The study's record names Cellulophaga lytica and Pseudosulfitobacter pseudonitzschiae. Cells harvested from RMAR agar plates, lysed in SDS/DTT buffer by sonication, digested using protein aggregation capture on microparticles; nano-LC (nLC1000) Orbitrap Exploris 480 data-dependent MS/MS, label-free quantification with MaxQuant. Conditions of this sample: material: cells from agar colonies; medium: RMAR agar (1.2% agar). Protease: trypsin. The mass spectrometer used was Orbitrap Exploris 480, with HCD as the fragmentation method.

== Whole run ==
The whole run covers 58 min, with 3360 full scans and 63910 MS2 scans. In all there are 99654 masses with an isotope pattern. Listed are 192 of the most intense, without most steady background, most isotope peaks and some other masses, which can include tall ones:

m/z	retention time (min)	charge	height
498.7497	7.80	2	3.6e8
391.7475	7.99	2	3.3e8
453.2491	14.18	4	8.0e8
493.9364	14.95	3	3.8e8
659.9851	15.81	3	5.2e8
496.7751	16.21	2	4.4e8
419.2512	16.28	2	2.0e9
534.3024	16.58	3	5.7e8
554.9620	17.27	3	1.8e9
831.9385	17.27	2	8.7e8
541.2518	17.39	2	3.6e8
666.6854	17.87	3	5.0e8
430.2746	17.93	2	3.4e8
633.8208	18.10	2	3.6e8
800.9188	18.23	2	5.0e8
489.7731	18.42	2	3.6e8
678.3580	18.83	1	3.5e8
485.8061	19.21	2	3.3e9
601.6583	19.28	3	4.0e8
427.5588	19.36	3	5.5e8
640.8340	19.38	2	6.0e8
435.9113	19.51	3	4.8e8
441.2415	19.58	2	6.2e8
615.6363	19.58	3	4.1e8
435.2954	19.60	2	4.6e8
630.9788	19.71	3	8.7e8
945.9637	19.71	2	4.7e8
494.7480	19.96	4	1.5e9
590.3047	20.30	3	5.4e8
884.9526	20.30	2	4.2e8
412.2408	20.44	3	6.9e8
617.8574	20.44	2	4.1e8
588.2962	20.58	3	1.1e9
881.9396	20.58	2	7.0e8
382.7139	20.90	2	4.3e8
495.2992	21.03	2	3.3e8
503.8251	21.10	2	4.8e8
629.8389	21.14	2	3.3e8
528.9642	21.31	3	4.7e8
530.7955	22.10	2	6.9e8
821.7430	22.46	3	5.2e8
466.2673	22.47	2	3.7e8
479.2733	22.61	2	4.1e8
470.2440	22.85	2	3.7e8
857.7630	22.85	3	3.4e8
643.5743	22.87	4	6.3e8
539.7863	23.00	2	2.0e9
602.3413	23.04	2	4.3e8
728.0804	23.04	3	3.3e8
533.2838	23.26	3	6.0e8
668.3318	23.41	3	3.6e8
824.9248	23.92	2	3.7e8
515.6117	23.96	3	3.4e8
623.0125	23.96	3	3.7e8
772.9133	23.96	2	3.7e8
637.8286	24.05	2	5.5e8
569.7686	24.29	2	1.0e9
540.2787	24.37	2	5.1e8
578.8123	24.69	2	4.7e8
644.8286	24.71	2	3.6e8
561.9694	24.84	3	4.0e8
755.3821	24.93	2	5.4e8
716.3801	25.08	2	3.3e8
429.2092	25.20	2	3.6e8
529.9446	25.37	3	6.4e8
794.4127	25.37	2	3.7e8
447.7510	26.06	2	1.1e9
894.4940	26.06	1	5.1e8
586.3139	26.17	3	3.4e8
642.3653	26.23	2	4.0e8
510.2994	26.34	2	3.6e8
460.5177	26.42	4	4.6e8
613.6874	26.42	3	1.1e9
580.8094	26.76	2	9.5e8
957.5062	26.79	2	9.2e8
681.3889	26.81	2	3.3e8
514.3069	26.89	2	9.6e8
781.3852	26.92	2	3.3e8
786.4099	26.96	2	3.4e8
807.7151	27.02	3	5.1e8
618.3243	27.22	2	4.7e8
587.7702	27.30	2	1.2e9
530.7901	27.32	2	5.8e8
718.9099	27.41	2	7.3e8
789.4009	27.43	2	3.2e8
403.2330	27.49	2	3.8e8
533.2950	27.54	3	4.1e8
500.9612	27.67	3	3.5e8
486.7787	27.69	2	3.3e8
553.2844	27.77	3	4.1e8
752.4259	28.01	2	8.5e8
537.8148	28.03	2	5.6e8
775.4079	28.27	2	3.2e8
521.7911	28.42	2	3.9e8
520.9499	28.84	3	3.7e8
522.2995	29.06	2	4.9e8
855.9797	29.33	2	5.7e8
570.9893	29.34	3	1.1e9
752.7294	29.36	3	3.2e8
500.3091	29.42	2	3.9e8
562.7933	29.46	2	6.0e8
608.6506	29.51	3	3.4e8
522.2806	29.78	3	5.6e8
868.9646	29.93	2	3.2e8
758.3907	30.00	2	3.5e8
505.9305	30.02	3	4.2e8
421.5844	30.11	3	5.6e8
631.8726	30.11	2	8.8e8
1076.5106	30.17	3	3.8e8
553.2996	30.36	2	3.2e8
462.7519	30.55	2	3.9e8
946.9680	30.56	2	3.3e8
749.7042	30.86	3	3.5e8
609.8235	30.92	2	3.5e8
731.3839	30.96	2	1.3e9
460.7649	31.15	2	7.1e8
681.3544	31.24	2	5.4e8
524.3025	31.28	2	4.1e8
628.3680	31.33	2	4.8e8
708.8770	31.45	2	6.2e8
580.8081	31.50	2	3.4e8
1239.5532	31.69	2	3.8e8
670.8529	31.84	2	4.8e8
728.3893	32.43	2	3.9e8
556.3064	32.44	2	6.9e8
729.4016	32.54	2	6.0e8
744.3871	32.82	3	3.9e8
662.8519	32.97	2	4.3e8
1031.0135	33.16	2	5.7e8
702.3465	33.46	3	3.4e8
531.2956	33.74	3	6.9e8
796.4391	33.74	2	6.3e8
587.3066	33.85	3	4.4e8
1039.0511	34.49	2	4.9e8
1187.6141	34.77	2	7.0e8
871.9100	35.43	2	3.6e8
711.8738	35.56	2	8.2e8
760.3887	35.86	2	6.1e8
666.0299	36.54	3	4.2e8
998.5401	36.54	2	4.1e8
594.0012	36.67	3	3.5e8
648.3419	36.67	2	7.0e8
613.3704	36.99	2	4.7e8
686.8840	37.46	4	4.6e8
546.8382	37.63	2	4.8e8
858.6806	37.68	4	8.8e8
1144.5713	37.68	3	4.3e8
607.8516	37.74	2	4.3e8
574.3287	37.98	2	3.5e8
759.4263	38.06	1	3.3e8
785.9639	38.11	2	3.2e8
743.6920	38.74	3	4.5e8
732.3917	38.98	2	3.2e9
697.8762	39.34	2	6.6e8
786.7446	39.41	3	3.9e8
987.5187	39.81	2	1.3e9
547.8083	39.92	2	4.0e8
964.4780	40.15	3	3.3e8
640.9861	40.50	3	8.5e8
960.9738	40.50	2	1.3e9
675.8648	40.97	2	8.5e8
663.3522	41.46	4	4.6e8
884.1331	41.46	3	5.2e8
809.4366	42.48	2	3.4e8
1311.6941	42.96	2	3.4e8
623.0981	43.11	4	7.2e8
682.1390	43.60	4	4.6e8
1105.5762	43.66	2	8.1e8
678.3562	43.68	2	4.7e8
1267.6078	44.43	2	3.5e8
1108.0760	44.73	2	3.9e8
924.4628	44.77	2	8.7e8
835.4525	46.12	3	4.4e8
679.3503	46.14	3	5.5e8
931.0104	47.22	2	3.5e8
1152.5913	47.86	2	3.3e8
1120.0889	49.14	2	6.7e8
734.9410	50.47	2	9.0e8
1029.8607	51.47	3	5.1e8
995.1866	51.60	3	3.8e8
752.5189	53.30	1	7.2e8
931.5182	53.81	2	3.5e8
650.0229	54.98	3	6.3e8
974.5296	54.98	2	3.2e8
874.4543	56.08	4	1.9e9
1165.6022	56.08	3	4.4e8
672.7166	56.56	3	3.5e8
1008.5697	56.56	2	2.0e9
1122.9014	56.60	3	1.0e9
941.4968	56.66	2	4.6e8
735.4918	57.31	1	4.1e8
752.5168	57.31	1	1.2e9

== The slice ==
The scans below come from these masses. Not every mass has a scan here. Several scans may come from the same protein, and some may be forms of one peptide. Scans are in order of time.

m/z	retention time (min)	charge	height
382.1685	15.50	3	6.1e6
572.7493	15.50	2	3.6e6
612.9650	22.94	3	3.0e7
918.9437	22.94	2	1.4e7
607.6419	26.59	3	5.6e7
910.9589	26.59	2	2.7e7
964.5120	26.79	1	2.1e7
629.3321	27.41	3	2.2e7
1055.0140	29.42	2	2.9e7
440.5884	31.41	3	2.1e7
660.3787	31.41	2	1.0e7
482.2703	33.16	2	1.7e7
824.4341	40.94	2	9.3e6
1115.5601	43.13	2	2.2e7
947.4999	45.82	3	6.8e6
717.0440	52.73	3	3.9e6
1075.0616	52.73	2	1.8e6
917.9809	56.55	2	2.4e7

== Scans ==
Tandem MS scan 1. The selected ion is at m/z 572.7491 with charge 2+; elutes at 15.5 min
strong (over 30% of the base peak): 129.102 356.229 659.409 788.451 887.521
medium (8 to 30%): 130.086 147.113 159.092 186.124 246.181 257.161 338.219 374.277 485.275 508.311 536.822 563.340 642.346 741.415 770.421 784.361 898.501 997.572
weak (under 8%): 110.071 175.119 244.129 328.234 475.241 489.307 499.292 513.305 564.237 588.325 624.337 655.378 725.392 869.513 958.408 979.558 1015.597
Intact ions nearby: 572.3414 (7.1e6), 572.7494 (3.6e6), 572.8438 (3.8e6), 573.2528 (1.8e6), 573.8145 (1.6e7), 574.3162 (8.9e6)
Candidate: WC[+71.0371]SYYHSK
Confidence in the match: fairly confident, 90%
Identified fragments:
y1: 147.113
y6: 784.361
y7: 958.408
y1-H2O: 129.102
y1-NH3: 130.086
prec-NH3^2+: 564.237
immonium H: 110.071
immonium W: 159.092

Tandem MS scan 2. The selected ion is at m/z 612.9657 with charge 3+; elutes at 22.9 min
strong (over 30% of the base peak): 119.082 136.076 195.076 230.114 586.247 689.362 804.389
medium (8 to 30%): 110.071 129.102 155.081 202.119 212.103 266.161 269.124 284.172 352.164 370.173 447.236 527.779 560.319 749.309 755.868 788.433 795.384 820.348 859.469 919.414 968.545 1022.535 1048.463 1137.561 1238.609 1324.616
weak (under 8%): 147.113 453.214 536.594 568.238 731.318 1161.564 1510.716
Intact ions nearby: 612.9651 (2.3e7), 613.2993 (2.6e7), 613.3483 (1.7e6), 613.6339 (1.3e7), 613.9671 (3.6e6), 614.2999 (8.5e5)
Candidate: TQPGGGTTDYAVEIYHK
Confidence in the match: confident, 99%
Identified fragments:
y1: 147.113
y2: 284.172
y3: 447.236
y4: 560.319
y5: 689.362
y6: 788.433
y7: 859.469
y8: 1022.535
y9: 1137.561
y10: 1238.609
y14: 1510.716
y14^2+: 755.868
y15^2+: 804.389
y15^3+: 536.594
b2: 230.114
y1-H2O: 129.102
y2-H2O: 266.161
y15-H2O^2+: 795.384
b2-H2O: 212.103
a2: 202.119
int PG: 155.081
int PGGG: 269.124
int PGGGT: 370.173
immonium H: 110.071
immonium Y: 136.076

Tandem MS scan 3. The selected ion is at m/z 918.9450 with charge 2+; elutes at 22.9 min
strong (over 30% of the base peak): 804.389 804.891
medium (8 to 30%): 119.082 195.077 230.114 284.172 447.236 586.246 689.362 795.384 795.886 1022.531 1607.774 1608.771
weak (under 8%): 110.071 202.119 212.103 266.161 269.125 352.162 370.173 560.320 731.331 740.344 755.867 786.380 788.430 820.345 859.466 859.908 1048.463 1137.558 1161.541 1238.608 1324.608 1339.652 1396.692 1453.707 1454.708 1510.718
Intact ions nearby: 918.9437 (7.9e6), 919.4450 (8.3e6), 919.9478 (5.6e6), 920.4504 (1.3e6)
Same neutral mass as scan 2, at another charge and at about the same time. Recurring here: that scan's y6, y7, y8, y9, y10, y14, y14^2+ and y15^2+.
Candidate: TQPGGGTTDYAVEIYHK
Confidence in the match: confident, 99%
Identified fragments:
y2: 284.172
y3: 447.236
y4: 560.320
y5: 689.362
y6: 788.430
y7: 859.466
y8: 1022.531
y9: 1137.558
y10: 1238.608
y11: 1339.652
y13: 1453.707
y14: 1510.718
y14^2+: 755.867
y15: 1607.774
y15^2+: 804.389
b2: 230.114
y2-H2O: 266.161
y15-H2O^2+: 795.384
y16-NH3^2+: 859.908
b2-H2O: 212.103
a2: 202.119
int PGGG: 269.125
int PGGGT: 370.173
immonium H: 110.071
y15-H2O^2+ isotope: 795.886
y15^2+ isotope: 804.891
y13 isotope: 1454.708
y15 isotope: 1608.771

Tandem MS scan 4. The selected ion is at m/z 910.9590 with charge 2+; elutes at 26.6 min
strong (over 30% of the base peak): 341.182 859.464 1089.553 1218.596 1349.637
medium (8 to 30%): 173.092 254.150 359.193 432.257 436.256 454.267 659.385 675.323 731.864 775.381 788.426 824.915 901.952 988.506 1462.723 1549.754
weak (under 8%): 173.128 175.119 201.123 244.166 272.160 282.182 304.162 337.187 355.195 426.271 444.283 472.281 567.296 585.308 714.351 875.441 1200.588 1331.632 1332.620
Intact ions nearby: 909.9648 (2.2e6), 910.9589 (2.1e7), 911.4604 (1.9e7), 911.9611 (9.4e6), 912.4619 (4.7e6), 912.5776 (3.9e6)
Candidate: ATVSIMETEAENIKER
Confidence in the match: confident, 99%
Identified fragments:
y1: 175.119
y2: 304.162
y3: 432.257
y5: 659.385
y6: 788.426
y7: 859.464
y8: 988.506
y9: 1089.553
y10: 1218.596
y11: 1349.637
y11^2+: 675.323
y12: 1462.723
y12^2+: 731.864
y13: 1549.754
y13^2+: 775.381
y14^2+: 824.915
y15^2+: 875.441
b2: 173.092
b3: 272.160
b4: 359.193
b5: 472.281
y10-H2O: 1200.588
y11-H2O: 1331.632
y11-NH3: 1332.620
b3-H2O: 254.150
b4-H2O: 341.182
b5-H2O: 454.267
b6-H2O: 585.308
b7-H2O: 714.351
a3: 244.166
a5: 444.283
prec-H2O^2+: 901.952
int TV-CO: 173.128
int TV: 201.123

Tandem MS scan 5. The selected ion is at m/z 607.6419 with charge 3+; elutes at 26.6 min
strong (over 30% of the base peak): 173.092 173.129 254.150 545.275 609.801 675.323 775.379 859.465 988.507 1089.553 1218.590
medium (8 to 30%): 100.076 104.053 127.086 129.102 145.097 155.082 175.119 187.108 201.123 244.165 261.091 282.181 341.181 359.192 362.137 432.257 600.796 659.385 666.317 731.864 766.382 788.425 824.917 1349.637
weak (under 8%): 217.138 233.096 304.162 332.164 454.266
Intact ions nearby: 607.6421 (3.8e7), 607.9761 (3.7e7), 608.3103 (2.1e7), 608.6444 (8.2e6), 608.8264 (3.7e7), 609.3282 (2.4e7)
Same neutral mass as scan 4, at another charge and at about the same time. The peaks in common include that scan's y8, y9, y10, y11, y11^2+, y12^2+, y13^2+ and y14^2+.
Candidate: ATVSIMETEAENIKER
Confidence in the match: confident, 99%
Identified fragments:
y1: 175.119
y2: 304.162
y3: 432.257
y5: 659.385
y6: 788.425
y7: 859.465
y8: 988.507
y9: 1089.553
y9^2+: 545.275
y10: 1218.590
y10^2+: 609.801
y11: 1349.637
y11^2+: 675.323
y12^2+: 731.864
y13^2+: 775.379
y14^2+: 824.917
b2: 173.092
b4: 359.192
y10-H2O^2+: 600.796
y11-H2O^2+: 666.317
b2-H2O: 155.082
b3-H2O: 254.150
b4-H2O: 341.181
b5-H2O: 454.266
a2: 145.097
a3: 244.165
int TV-CO: 173.129
int VS: 187.108
int TV: 201.123
int ME-CO: 233.096
int ME: 261.091
int SIM: 332.164
int MET: 362.137
immonium M: 104.053

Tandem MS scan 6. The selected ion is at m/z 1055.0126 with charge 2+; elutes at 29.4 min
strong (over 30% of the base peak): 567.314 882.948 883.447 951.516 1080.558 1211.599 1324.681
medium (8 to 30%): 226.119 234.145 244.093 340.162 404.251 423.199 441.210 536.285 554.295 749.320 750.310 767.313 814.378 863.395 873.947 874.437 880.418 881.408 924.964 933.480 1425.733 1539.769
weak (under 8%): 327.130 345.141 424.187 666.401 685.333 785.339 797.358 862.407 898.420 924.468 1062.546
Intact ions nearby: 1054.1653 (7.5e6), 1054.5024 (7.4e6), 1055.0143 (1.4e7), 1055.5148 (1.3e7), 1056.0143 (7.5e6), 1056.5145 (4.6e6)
Candidate: ENTPQNTIMEPSTVYGISK
Confidence in the match: confident, 99%
Identified fragments:
y2: 234.145
y4: 404.251
y5: 567.314
y9: 951.516
y10: 1080.558
y11: 1211.599
y12: 1324.681
y13: 1425.733
y14: 1539.769
y16^2+: 882.948
b2: 244.093
b3: 345.141
b7: 785.339
b8: 898.420
y10-H2O: 1062.546
y16-H2O^2+: 873.947
y16-NH3^2+: 874.437
y17-H2O^2+: 924.468
y17-NH3^2+: 924.964
b3-H2O: 327.130
b4-H2O: 424.187
b8-H2O: 880.418
b8-NH3: 881.408
int PQ: 226.119
int PQN: 340.162
int NTPQ: 441.210
int PQNTI: 554.295
int PQNTIM: 685.333
y16^2+ isotope: 883.447

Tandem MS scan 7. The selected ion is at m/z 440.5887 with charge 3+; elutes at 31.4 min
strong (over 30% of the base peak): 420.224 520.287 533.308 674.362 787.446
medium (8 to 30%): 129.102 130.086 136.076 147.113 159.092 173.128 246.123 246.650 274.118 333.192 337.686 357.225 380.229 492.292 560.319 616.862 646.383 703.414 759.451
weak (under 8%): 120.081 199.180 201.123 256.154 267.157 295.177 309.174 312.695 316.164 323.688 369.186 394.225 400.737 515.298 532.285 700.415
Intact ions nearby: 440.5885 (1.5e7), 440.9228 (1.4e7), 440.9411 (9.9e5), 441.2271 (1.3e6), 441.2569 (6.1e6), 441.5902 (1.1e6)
Candidate: SLRYPGLISWK
Confidence in the match: confident, 99%
Identified fragments:
y1: 147.113
y2: 333.192
y3: 420.224
y4: 533.308
y4^2+: 267.157
y6: 703.414
y7^2+: 400.737
y9^2+: 560.319
y10^2+: 616.862
b2: 201.123
b3: 357.225
b4: 520.287
b5^2+: 309.174
b6: 674.362
b6^2+: 337.686
b7: 787.446
b7^2+: 394.225
y1-H2O: 129.102
y1-NH3: 130.086
y2-NH3: 316.164
y4-H2O: 515.298
a2: 173.128
a4: 492.292
a7: 759.451
int SW-CO: 246.123
int SW: 274.118
immonium Y: 136.076
immonium W: 159.092

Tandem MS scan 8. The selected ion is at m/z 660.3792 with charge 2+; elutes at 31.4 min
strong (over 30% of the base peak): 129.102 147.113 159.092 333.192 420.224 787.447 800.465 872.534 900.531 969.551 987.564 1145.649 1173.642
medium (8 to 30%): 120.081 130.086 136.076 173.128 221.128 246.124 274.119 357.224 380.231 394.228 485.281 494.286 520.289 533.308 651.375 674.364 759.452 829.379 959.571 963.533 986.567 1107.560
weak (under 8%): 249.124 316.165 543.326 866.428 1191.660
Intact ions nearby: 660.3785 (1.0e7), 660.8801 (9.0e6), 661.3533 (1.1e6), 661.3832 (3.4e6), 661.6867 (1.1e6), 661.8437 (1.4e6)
The same neutral mass as scan 7, in a different charge state and at about the same time. Recurring here: scan 7's b4, b6, b7, b7^2+, y1, y2, y3 and y4.
Candidate: SLRYPGLISWK
Confidence in the match: confident, 99%
Identified fragments:
y1: 147.113
y2: 333.192
y3: 420.224
y4: 533.308
y7: 800.465
y8: 963.533
b3: 357.224
b4: 520.289
b6: 674.364
b7: 787.447
b7^2+: 394.228
b8: 900.531
b9: 987.564
b9^2+: 494.286
b10: 1173.642
y1-H2O: 129.102
y1-NH3: 130.086
y2-NH3: 316.165
b9-H2O: 969.551
b9-H2O^2+: 485.281
a2: 173.128
a7: 759.452
a8: 872.534
a9: 959.571
a10: 1145.649
prec-H2O^2+: 651.375
int SW-CO: 246.124
int SW: 274.119
immonium Y: 136.076
immonium W: 159.092

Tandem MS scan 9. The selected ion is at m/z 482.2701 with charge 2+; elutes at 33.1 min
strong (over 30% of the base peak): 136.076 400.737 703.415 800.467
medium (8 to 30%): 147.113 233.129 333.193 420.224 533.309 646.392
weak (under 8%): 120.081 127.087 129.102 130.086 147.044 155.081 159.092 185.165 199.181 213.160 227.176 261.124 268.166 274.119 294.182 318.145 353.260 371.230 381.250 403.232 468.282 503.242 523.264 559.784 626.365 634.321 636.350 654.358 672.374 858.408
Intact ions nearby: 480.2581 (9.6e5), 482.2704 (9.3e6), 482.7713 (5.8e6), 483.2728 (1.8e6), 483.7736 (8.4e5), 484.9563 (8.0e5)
Compared with scan 8, the neutral mass is about 356.22 Da lighter. Shared peaks include that scan's y1, y2, y3, y4 and y7. Shifted by that mass: scan 8's b6 to 318.145 (b3 here).
Candidate: YPGLISWK
Confidence in the match: confident, 99%
Identified fragments:
y1: 147.113
y2: 333.193
y3: 420.224
y4: 533.309
y5: 646.392
y6: 703.415
y7: 800.467
y7^2+: 400.737
b2: 261.124
b3: 318.145
y1-H2O: 129.102
y1-NH3: 130.086
a2: 233.129
int PG-CO: 127.087
int PG: 155.081
int LI-CO: 199.181
int LI: 227.176
int PGL: 268.166
int SW: 274.119
int GLIS: 371.230
int PGLI: 381.250
int PGLIS: 468.282
int PGLISW: 654.358
immonium Y: 136.076
immonium W: 159.092

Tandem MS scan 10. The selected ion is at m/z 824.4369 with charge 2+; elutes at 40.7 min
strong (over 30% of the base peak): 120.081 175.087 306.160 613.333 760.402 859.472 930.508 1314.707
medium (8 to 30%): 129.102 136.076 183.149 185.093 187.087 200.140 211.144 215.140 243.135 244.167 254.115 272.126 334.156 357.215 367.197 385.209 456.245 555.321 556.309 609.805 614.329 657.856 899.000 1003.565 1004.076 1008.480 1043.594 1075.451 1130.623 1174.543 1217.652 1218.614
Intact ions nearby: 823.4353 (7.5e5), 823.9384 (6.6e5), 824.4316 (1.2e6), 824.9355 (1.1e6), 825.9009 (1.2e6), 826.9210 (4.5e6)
Candidate: FWPSSIAVFGPNTPK
Confidence in the match: fairly confident, 90%
Identified fragments:
y2: 244.167
y5: 556.309
y6: 613.333
y7: 760.402
y8: 859.472
y9: 930.508
y10: 1043.594
y11: 1130.623
y12: 1217.652
y13: 1314.707
y13^2+: 657.856
b2: 334.156
y1-H2O: 129.102
a2: 306.160
int PS: 185.093
int PSS-H2O: 254.115
int PSS: 272.126
int PSSI: 385.209
int PSSIA: 456.245
immonium F: 120.081

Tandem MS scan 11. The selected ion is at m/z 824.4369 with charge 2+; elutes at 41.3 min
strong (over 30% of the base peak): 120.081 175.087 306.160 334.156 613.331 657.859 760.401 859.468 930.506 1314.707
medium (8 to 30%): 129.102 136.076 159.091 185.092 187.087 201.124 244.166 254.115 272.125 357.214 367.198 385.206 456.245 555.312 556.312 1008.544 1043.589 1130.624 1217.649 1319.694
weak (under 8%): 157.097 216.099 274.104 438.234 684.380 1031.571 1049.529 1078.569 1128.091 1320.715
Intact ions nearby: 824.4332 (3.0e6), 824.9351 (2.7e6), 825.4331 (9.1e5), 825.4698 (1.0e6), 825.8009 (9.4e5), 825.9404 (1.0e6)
The same precursor as scan 10. The peaks in common include that scan's y7, y8, y9, y10, y11, y12, y13 and y13^2+.
Candidate: FWPSSIAVFGPNTPK
Confidence in the match: fairly confident, 90%
Identified fragments:
y2: 244.166
y5: 556.312
y6: 613.331
y7: 760.401
y8: 859.468
y9: 930.506
y10: 1043.589
y11: 1130.624
y12: 1217.649
y13: 1314.707
y13^2+: 657.859
b2: 334.156
y1-H2O: 129.102
a2: 306.160
int PS-CO: 157.097
int PS: 185.092
int SI: 201.124
int NT: 216.099
int PSS-H2O: 254.115
int PSS: 272.125
int PSSI: 385.206
int PSSIA: 456.245
int PSSIAV: 555.312
immonium F: 120.081
immonium W: 159.091

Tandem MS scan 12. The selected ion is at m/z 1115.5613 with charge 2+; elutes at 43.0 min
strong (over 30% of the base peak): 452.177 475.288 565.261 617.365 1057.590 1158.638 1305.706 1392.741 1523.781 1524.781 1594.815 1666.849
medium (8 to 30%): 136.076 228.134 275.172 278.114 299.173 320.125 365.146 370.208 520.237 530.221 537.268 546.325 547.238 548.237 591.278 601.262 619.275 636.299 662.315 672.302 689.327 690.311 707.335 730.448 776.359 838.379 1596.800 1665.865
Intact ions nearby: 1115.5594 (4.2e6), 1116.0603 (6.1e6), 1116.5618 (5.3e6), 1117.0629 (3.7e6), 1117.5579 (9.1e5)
Candidate: SSYNLAAMSFTPTEIAASIQK
Confidence in the match: confident, 99%
Identified fragments:
y2: 275.172
y4: 475.288
y5: 546.325
y6: 617.365
y7: 730.448
y10: 1057.590
y11: 1158.638
y12: 1305.706
y13: 1392.741
y14: 1523.781
y15: 1594.815
y16: 1665.865
b4: 452.177
b5: 565.261
b6: 636.299
b7: 707.335
b8: 838.379
b3-H2O: 320.125
b5-NH3: 548.237
b6-NH3: 619.275
b7-H2O: 689.327
b7-NH3: 690.311
a5: 537.268
int NL: 228.134
int YN: 278.114
int NLA: 299.173
int SYN: 365.146
int NLAA: 370.208
immonium Y: 136.076
y14 isotope: 1524.781

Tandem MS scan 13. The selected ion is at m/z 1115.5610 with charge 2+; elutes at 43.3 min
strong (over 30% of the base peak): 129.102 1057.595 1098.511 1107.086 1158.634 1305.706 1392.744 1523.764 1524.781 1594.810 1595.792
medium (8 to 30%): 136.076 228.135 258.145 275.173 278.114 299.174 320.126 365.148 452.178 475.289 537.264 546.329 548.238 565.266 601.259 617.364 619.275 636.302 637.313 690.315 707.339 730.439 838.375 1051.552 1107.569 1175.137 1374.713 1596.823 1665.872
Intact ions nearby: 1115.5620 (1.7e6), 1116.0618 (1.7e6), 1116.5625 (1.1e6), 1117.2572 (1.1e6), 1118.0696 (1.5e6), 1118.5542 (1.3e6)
Same precursor as scan 12 and at about the same time. Shared peaks include scan 12's y7, y10, y11, y12, y13, y14, y15 and y16.
Candidate: SSYNLAAMSFTPTEIAASIQK
Confidence in the match: confident, 99%
Identified fragments:
y2: 275.173
y4: 475.289
y5: 546.329
y6: 617.364
y7: 730.439
y10: 1057.595
y11: 1158.634
y12: 1305.706
y13: 1392.744
y14: 1523.764
y15: 1594.810
y16: 1665.872
b4: 452.178
b5: 565.266
b6: 636.302
b7: 707.339
b8: 838.375
y1-H2O: 129.102
y2-NH3: 258.145
y13-H2O: 1374.713
b3-H2O: 320.126
b5-NH3: 548.238
b6-NH3: 619.275
b7-NH3: 690.315
int NL: 228.135
int YN: 278.114
int NLA: 299.174
int SYN: 365.148
immonium Y: 136.076

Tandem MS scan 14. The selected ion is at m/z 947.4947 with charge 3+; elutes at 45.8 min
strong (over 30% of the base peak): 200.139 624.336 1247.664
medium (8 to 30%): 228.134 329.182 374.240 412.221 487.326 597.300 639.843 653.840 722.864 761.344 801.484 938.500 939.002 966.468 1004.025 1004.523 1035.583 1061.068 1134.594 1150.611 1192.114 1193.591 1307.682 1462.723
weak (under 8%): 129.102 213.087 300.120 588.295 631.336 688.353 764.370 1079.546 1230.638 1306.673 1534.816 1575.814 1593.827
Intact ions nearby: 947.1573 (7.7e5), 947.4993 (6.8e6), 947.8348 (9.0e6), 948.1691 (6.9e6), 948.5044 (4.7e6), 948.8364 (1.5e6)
Candidate: NLTTLDLGHNNISSLPDSFSNLINLK
Confidence in the match: fairly confident, 90%
Identified fragments:
y3: 374.240
y4: 487.326
y7: 801.484
y9: 1035.583
y10: 1150.611
y11: 1247.664
y11^2+: 624.336
y14: 1534.816
y17^2+: 938.500
b2: 228.134
b3: 329.182
b10: 1079.546
b11: 1193.591
b11^2+: 597.300
b12: 1306.673
b12^2+: 653.840
b15: 1593.827
y1-H2O: 129.102
y11-NH3: 1230.638
b4-H2O: 412.221
b11-H2O^2+: 588.295
b13-H2O^2+: 688.353
b14-H2O: 1462.723
b15-H2O: 1575.814
a2: 200.139
int PD: 213.087
int PDS: 300.120
y17^2+ isotope: 939.002

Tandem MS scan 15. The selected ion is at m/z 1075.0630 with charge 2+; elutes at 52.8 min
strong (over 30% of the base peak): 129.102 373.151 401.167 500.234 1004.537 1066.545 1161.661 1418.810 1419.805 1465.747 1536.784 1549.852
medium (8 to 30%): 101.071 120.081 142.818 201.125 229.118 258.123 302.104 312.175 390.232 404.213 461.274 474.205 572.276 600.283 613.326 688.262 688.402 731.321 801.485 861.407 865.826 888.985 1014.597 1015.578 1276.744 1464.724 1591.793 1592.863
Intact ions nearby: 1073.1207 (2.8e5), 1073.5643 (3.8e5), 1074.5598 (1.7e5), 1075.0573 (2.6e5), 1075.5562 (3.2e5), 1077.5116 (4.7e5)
Candidate: AWDLNMGSLFNVLNLAKDK
Confidence in the match: confident, 99%
Identified fragments:
y3: 390.232
y4: 461.274
y6: 688.402
y7: 801.485
y9: 1014.597
y10: 1161.661
y13: 1418.810
y14: 1549.852
y16^2+: 888.985
b2: 258.123
b3: 373.151
b5: 600.283
b6: 731.321
y1-H2O: 129.102
prec-NH3^2+: 1066.545
int SL: 201.125
int DL: 229.118
int DLNM: 474.205
immonium F: 120.081
y13 isotope: 1419.805

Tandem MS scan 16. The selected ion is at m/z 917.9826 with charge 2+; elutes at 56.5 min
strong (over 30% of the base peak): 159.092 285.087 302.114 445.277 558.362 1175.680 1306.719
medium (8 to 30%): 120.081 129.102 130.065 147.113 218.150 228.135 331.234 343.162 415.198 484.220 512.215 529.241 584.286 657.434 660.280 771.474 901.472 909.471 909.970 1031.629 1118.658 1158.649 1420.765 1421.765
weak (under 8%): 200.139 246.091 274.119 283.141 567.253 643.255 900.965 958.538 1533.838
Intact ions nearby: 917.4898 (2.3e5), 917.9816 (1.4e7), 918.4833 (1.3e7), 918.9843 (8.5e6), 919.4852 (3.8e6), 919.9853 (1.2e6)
Candidate: WDLNMGSLFNVLNLAK
Confidence in the match: confident, 99%
Identified fragments:
y1: 147.113
y2: 218.150
y3: 331.234
y4: 445.277
y5: 558.362
y6: 657.434
y7: 771.474
y9: 1031.629
y10: 1118.658
y11: 1175.680
y12: 1306.719
y13: 1420.765
y14: 1533.838
b2: 302.114
b3: 415.198
b4: 529.241
b5: 660.280
y1-H2O: 129.102
y2-H2O: 200.139
y11-NH3: 1158.649
b4-NH3: 512.215
b5-NH3: 643.255
a2: 274.119
prec-NH3^2+: 909.471
int LN: 228.135
int NM: 246.091
int DLN: 343.162
immonium F: 120.081
immonium W: 159.092
prec-NH3^2+ isotope: 909.970
y13 isotope: 1421.765

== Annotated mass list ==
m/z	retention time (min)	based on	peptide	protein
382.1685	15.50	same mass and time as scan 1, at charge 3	WC[+71.0371]SYYHSK	L-threonine 3-dehydrogenase (F0R9R6)
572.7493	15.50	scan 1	WC[+71.0371]SYYHSK	L-threonine 3-dehydrogenase (F0R9R6)
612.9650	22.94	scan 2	TQPGGGTTDYAVEIYHK	L-threonine 3-dehydrogenase (F0R9R6)
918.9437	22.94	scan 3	TQPGGGTTDYAVEIYHK	L-threonine 3-dehydrogenase (F0R9R6)
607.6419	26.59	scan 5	ATVSIMETEAENIKER	L-threonine 3-dehydrogenase (F0R9R6)
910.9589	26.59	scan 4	ATVSIMETEAENIKER	L-threonine 3-dehydrogenase (F0R9R6)
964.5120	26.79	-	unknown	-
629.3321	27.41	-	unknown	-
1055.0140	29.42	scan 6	ENTPQNTIMEPSTVYGISK	L-threonine 3-dehydrogenase (F0R9R6)
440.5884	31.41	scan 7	SLRYPGLISWK	L-threonine 3-dehydrogenase (F0R9R6)
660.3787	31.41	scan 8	SLRYPGLISWK	L-threonine 3-dehydrogenase (F0R9R6)
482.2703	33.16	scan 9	YPGLISWK	L-threonine 3-dehydrogenase (F0R9R6)
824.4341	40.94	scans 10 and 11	FWPSSIAVFGPNTPK	L-threonine 3-dehydrogenase (F0R9R6)
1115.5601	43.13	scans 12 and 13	SSYNLAAMSFTPTEIAASIQK	L-threonine 3-dehydrogenase (F0R9R6)
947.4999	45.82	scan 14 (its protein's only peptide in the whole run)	NLTTLDLGHNNISSLPDSFSNLINLK	Leucine-rich repeat-containing protein (F0RBC2) (rests on one peptide)
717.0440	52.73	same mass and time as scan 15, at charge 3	AWDLNMGSLFNVLNLAKDK	L-threonine 3-dehydrogenase (F0R9R6)
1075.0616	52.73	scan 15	AWDLNMGSLFNVLNLAKDK	L-threonine 3-dehydrogenase (F0R9R6)
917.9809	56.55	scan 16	WDLNMGSLFNVLNLAK	L-threonine 3-dehydrogenase (F0R9R6)

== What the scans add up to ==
- Scans 1, 2, 3, 4, 5, 6, 7, 8, 9, 10, 11, 12, 13, 15 and 16: 10 peptides of L-threonine 3-dehydrogenase (Celly_1574, F0R9R6). These scans cover residues 90-108, 114-147, 153-160, 167-194 and 222-258 of its 313 residues.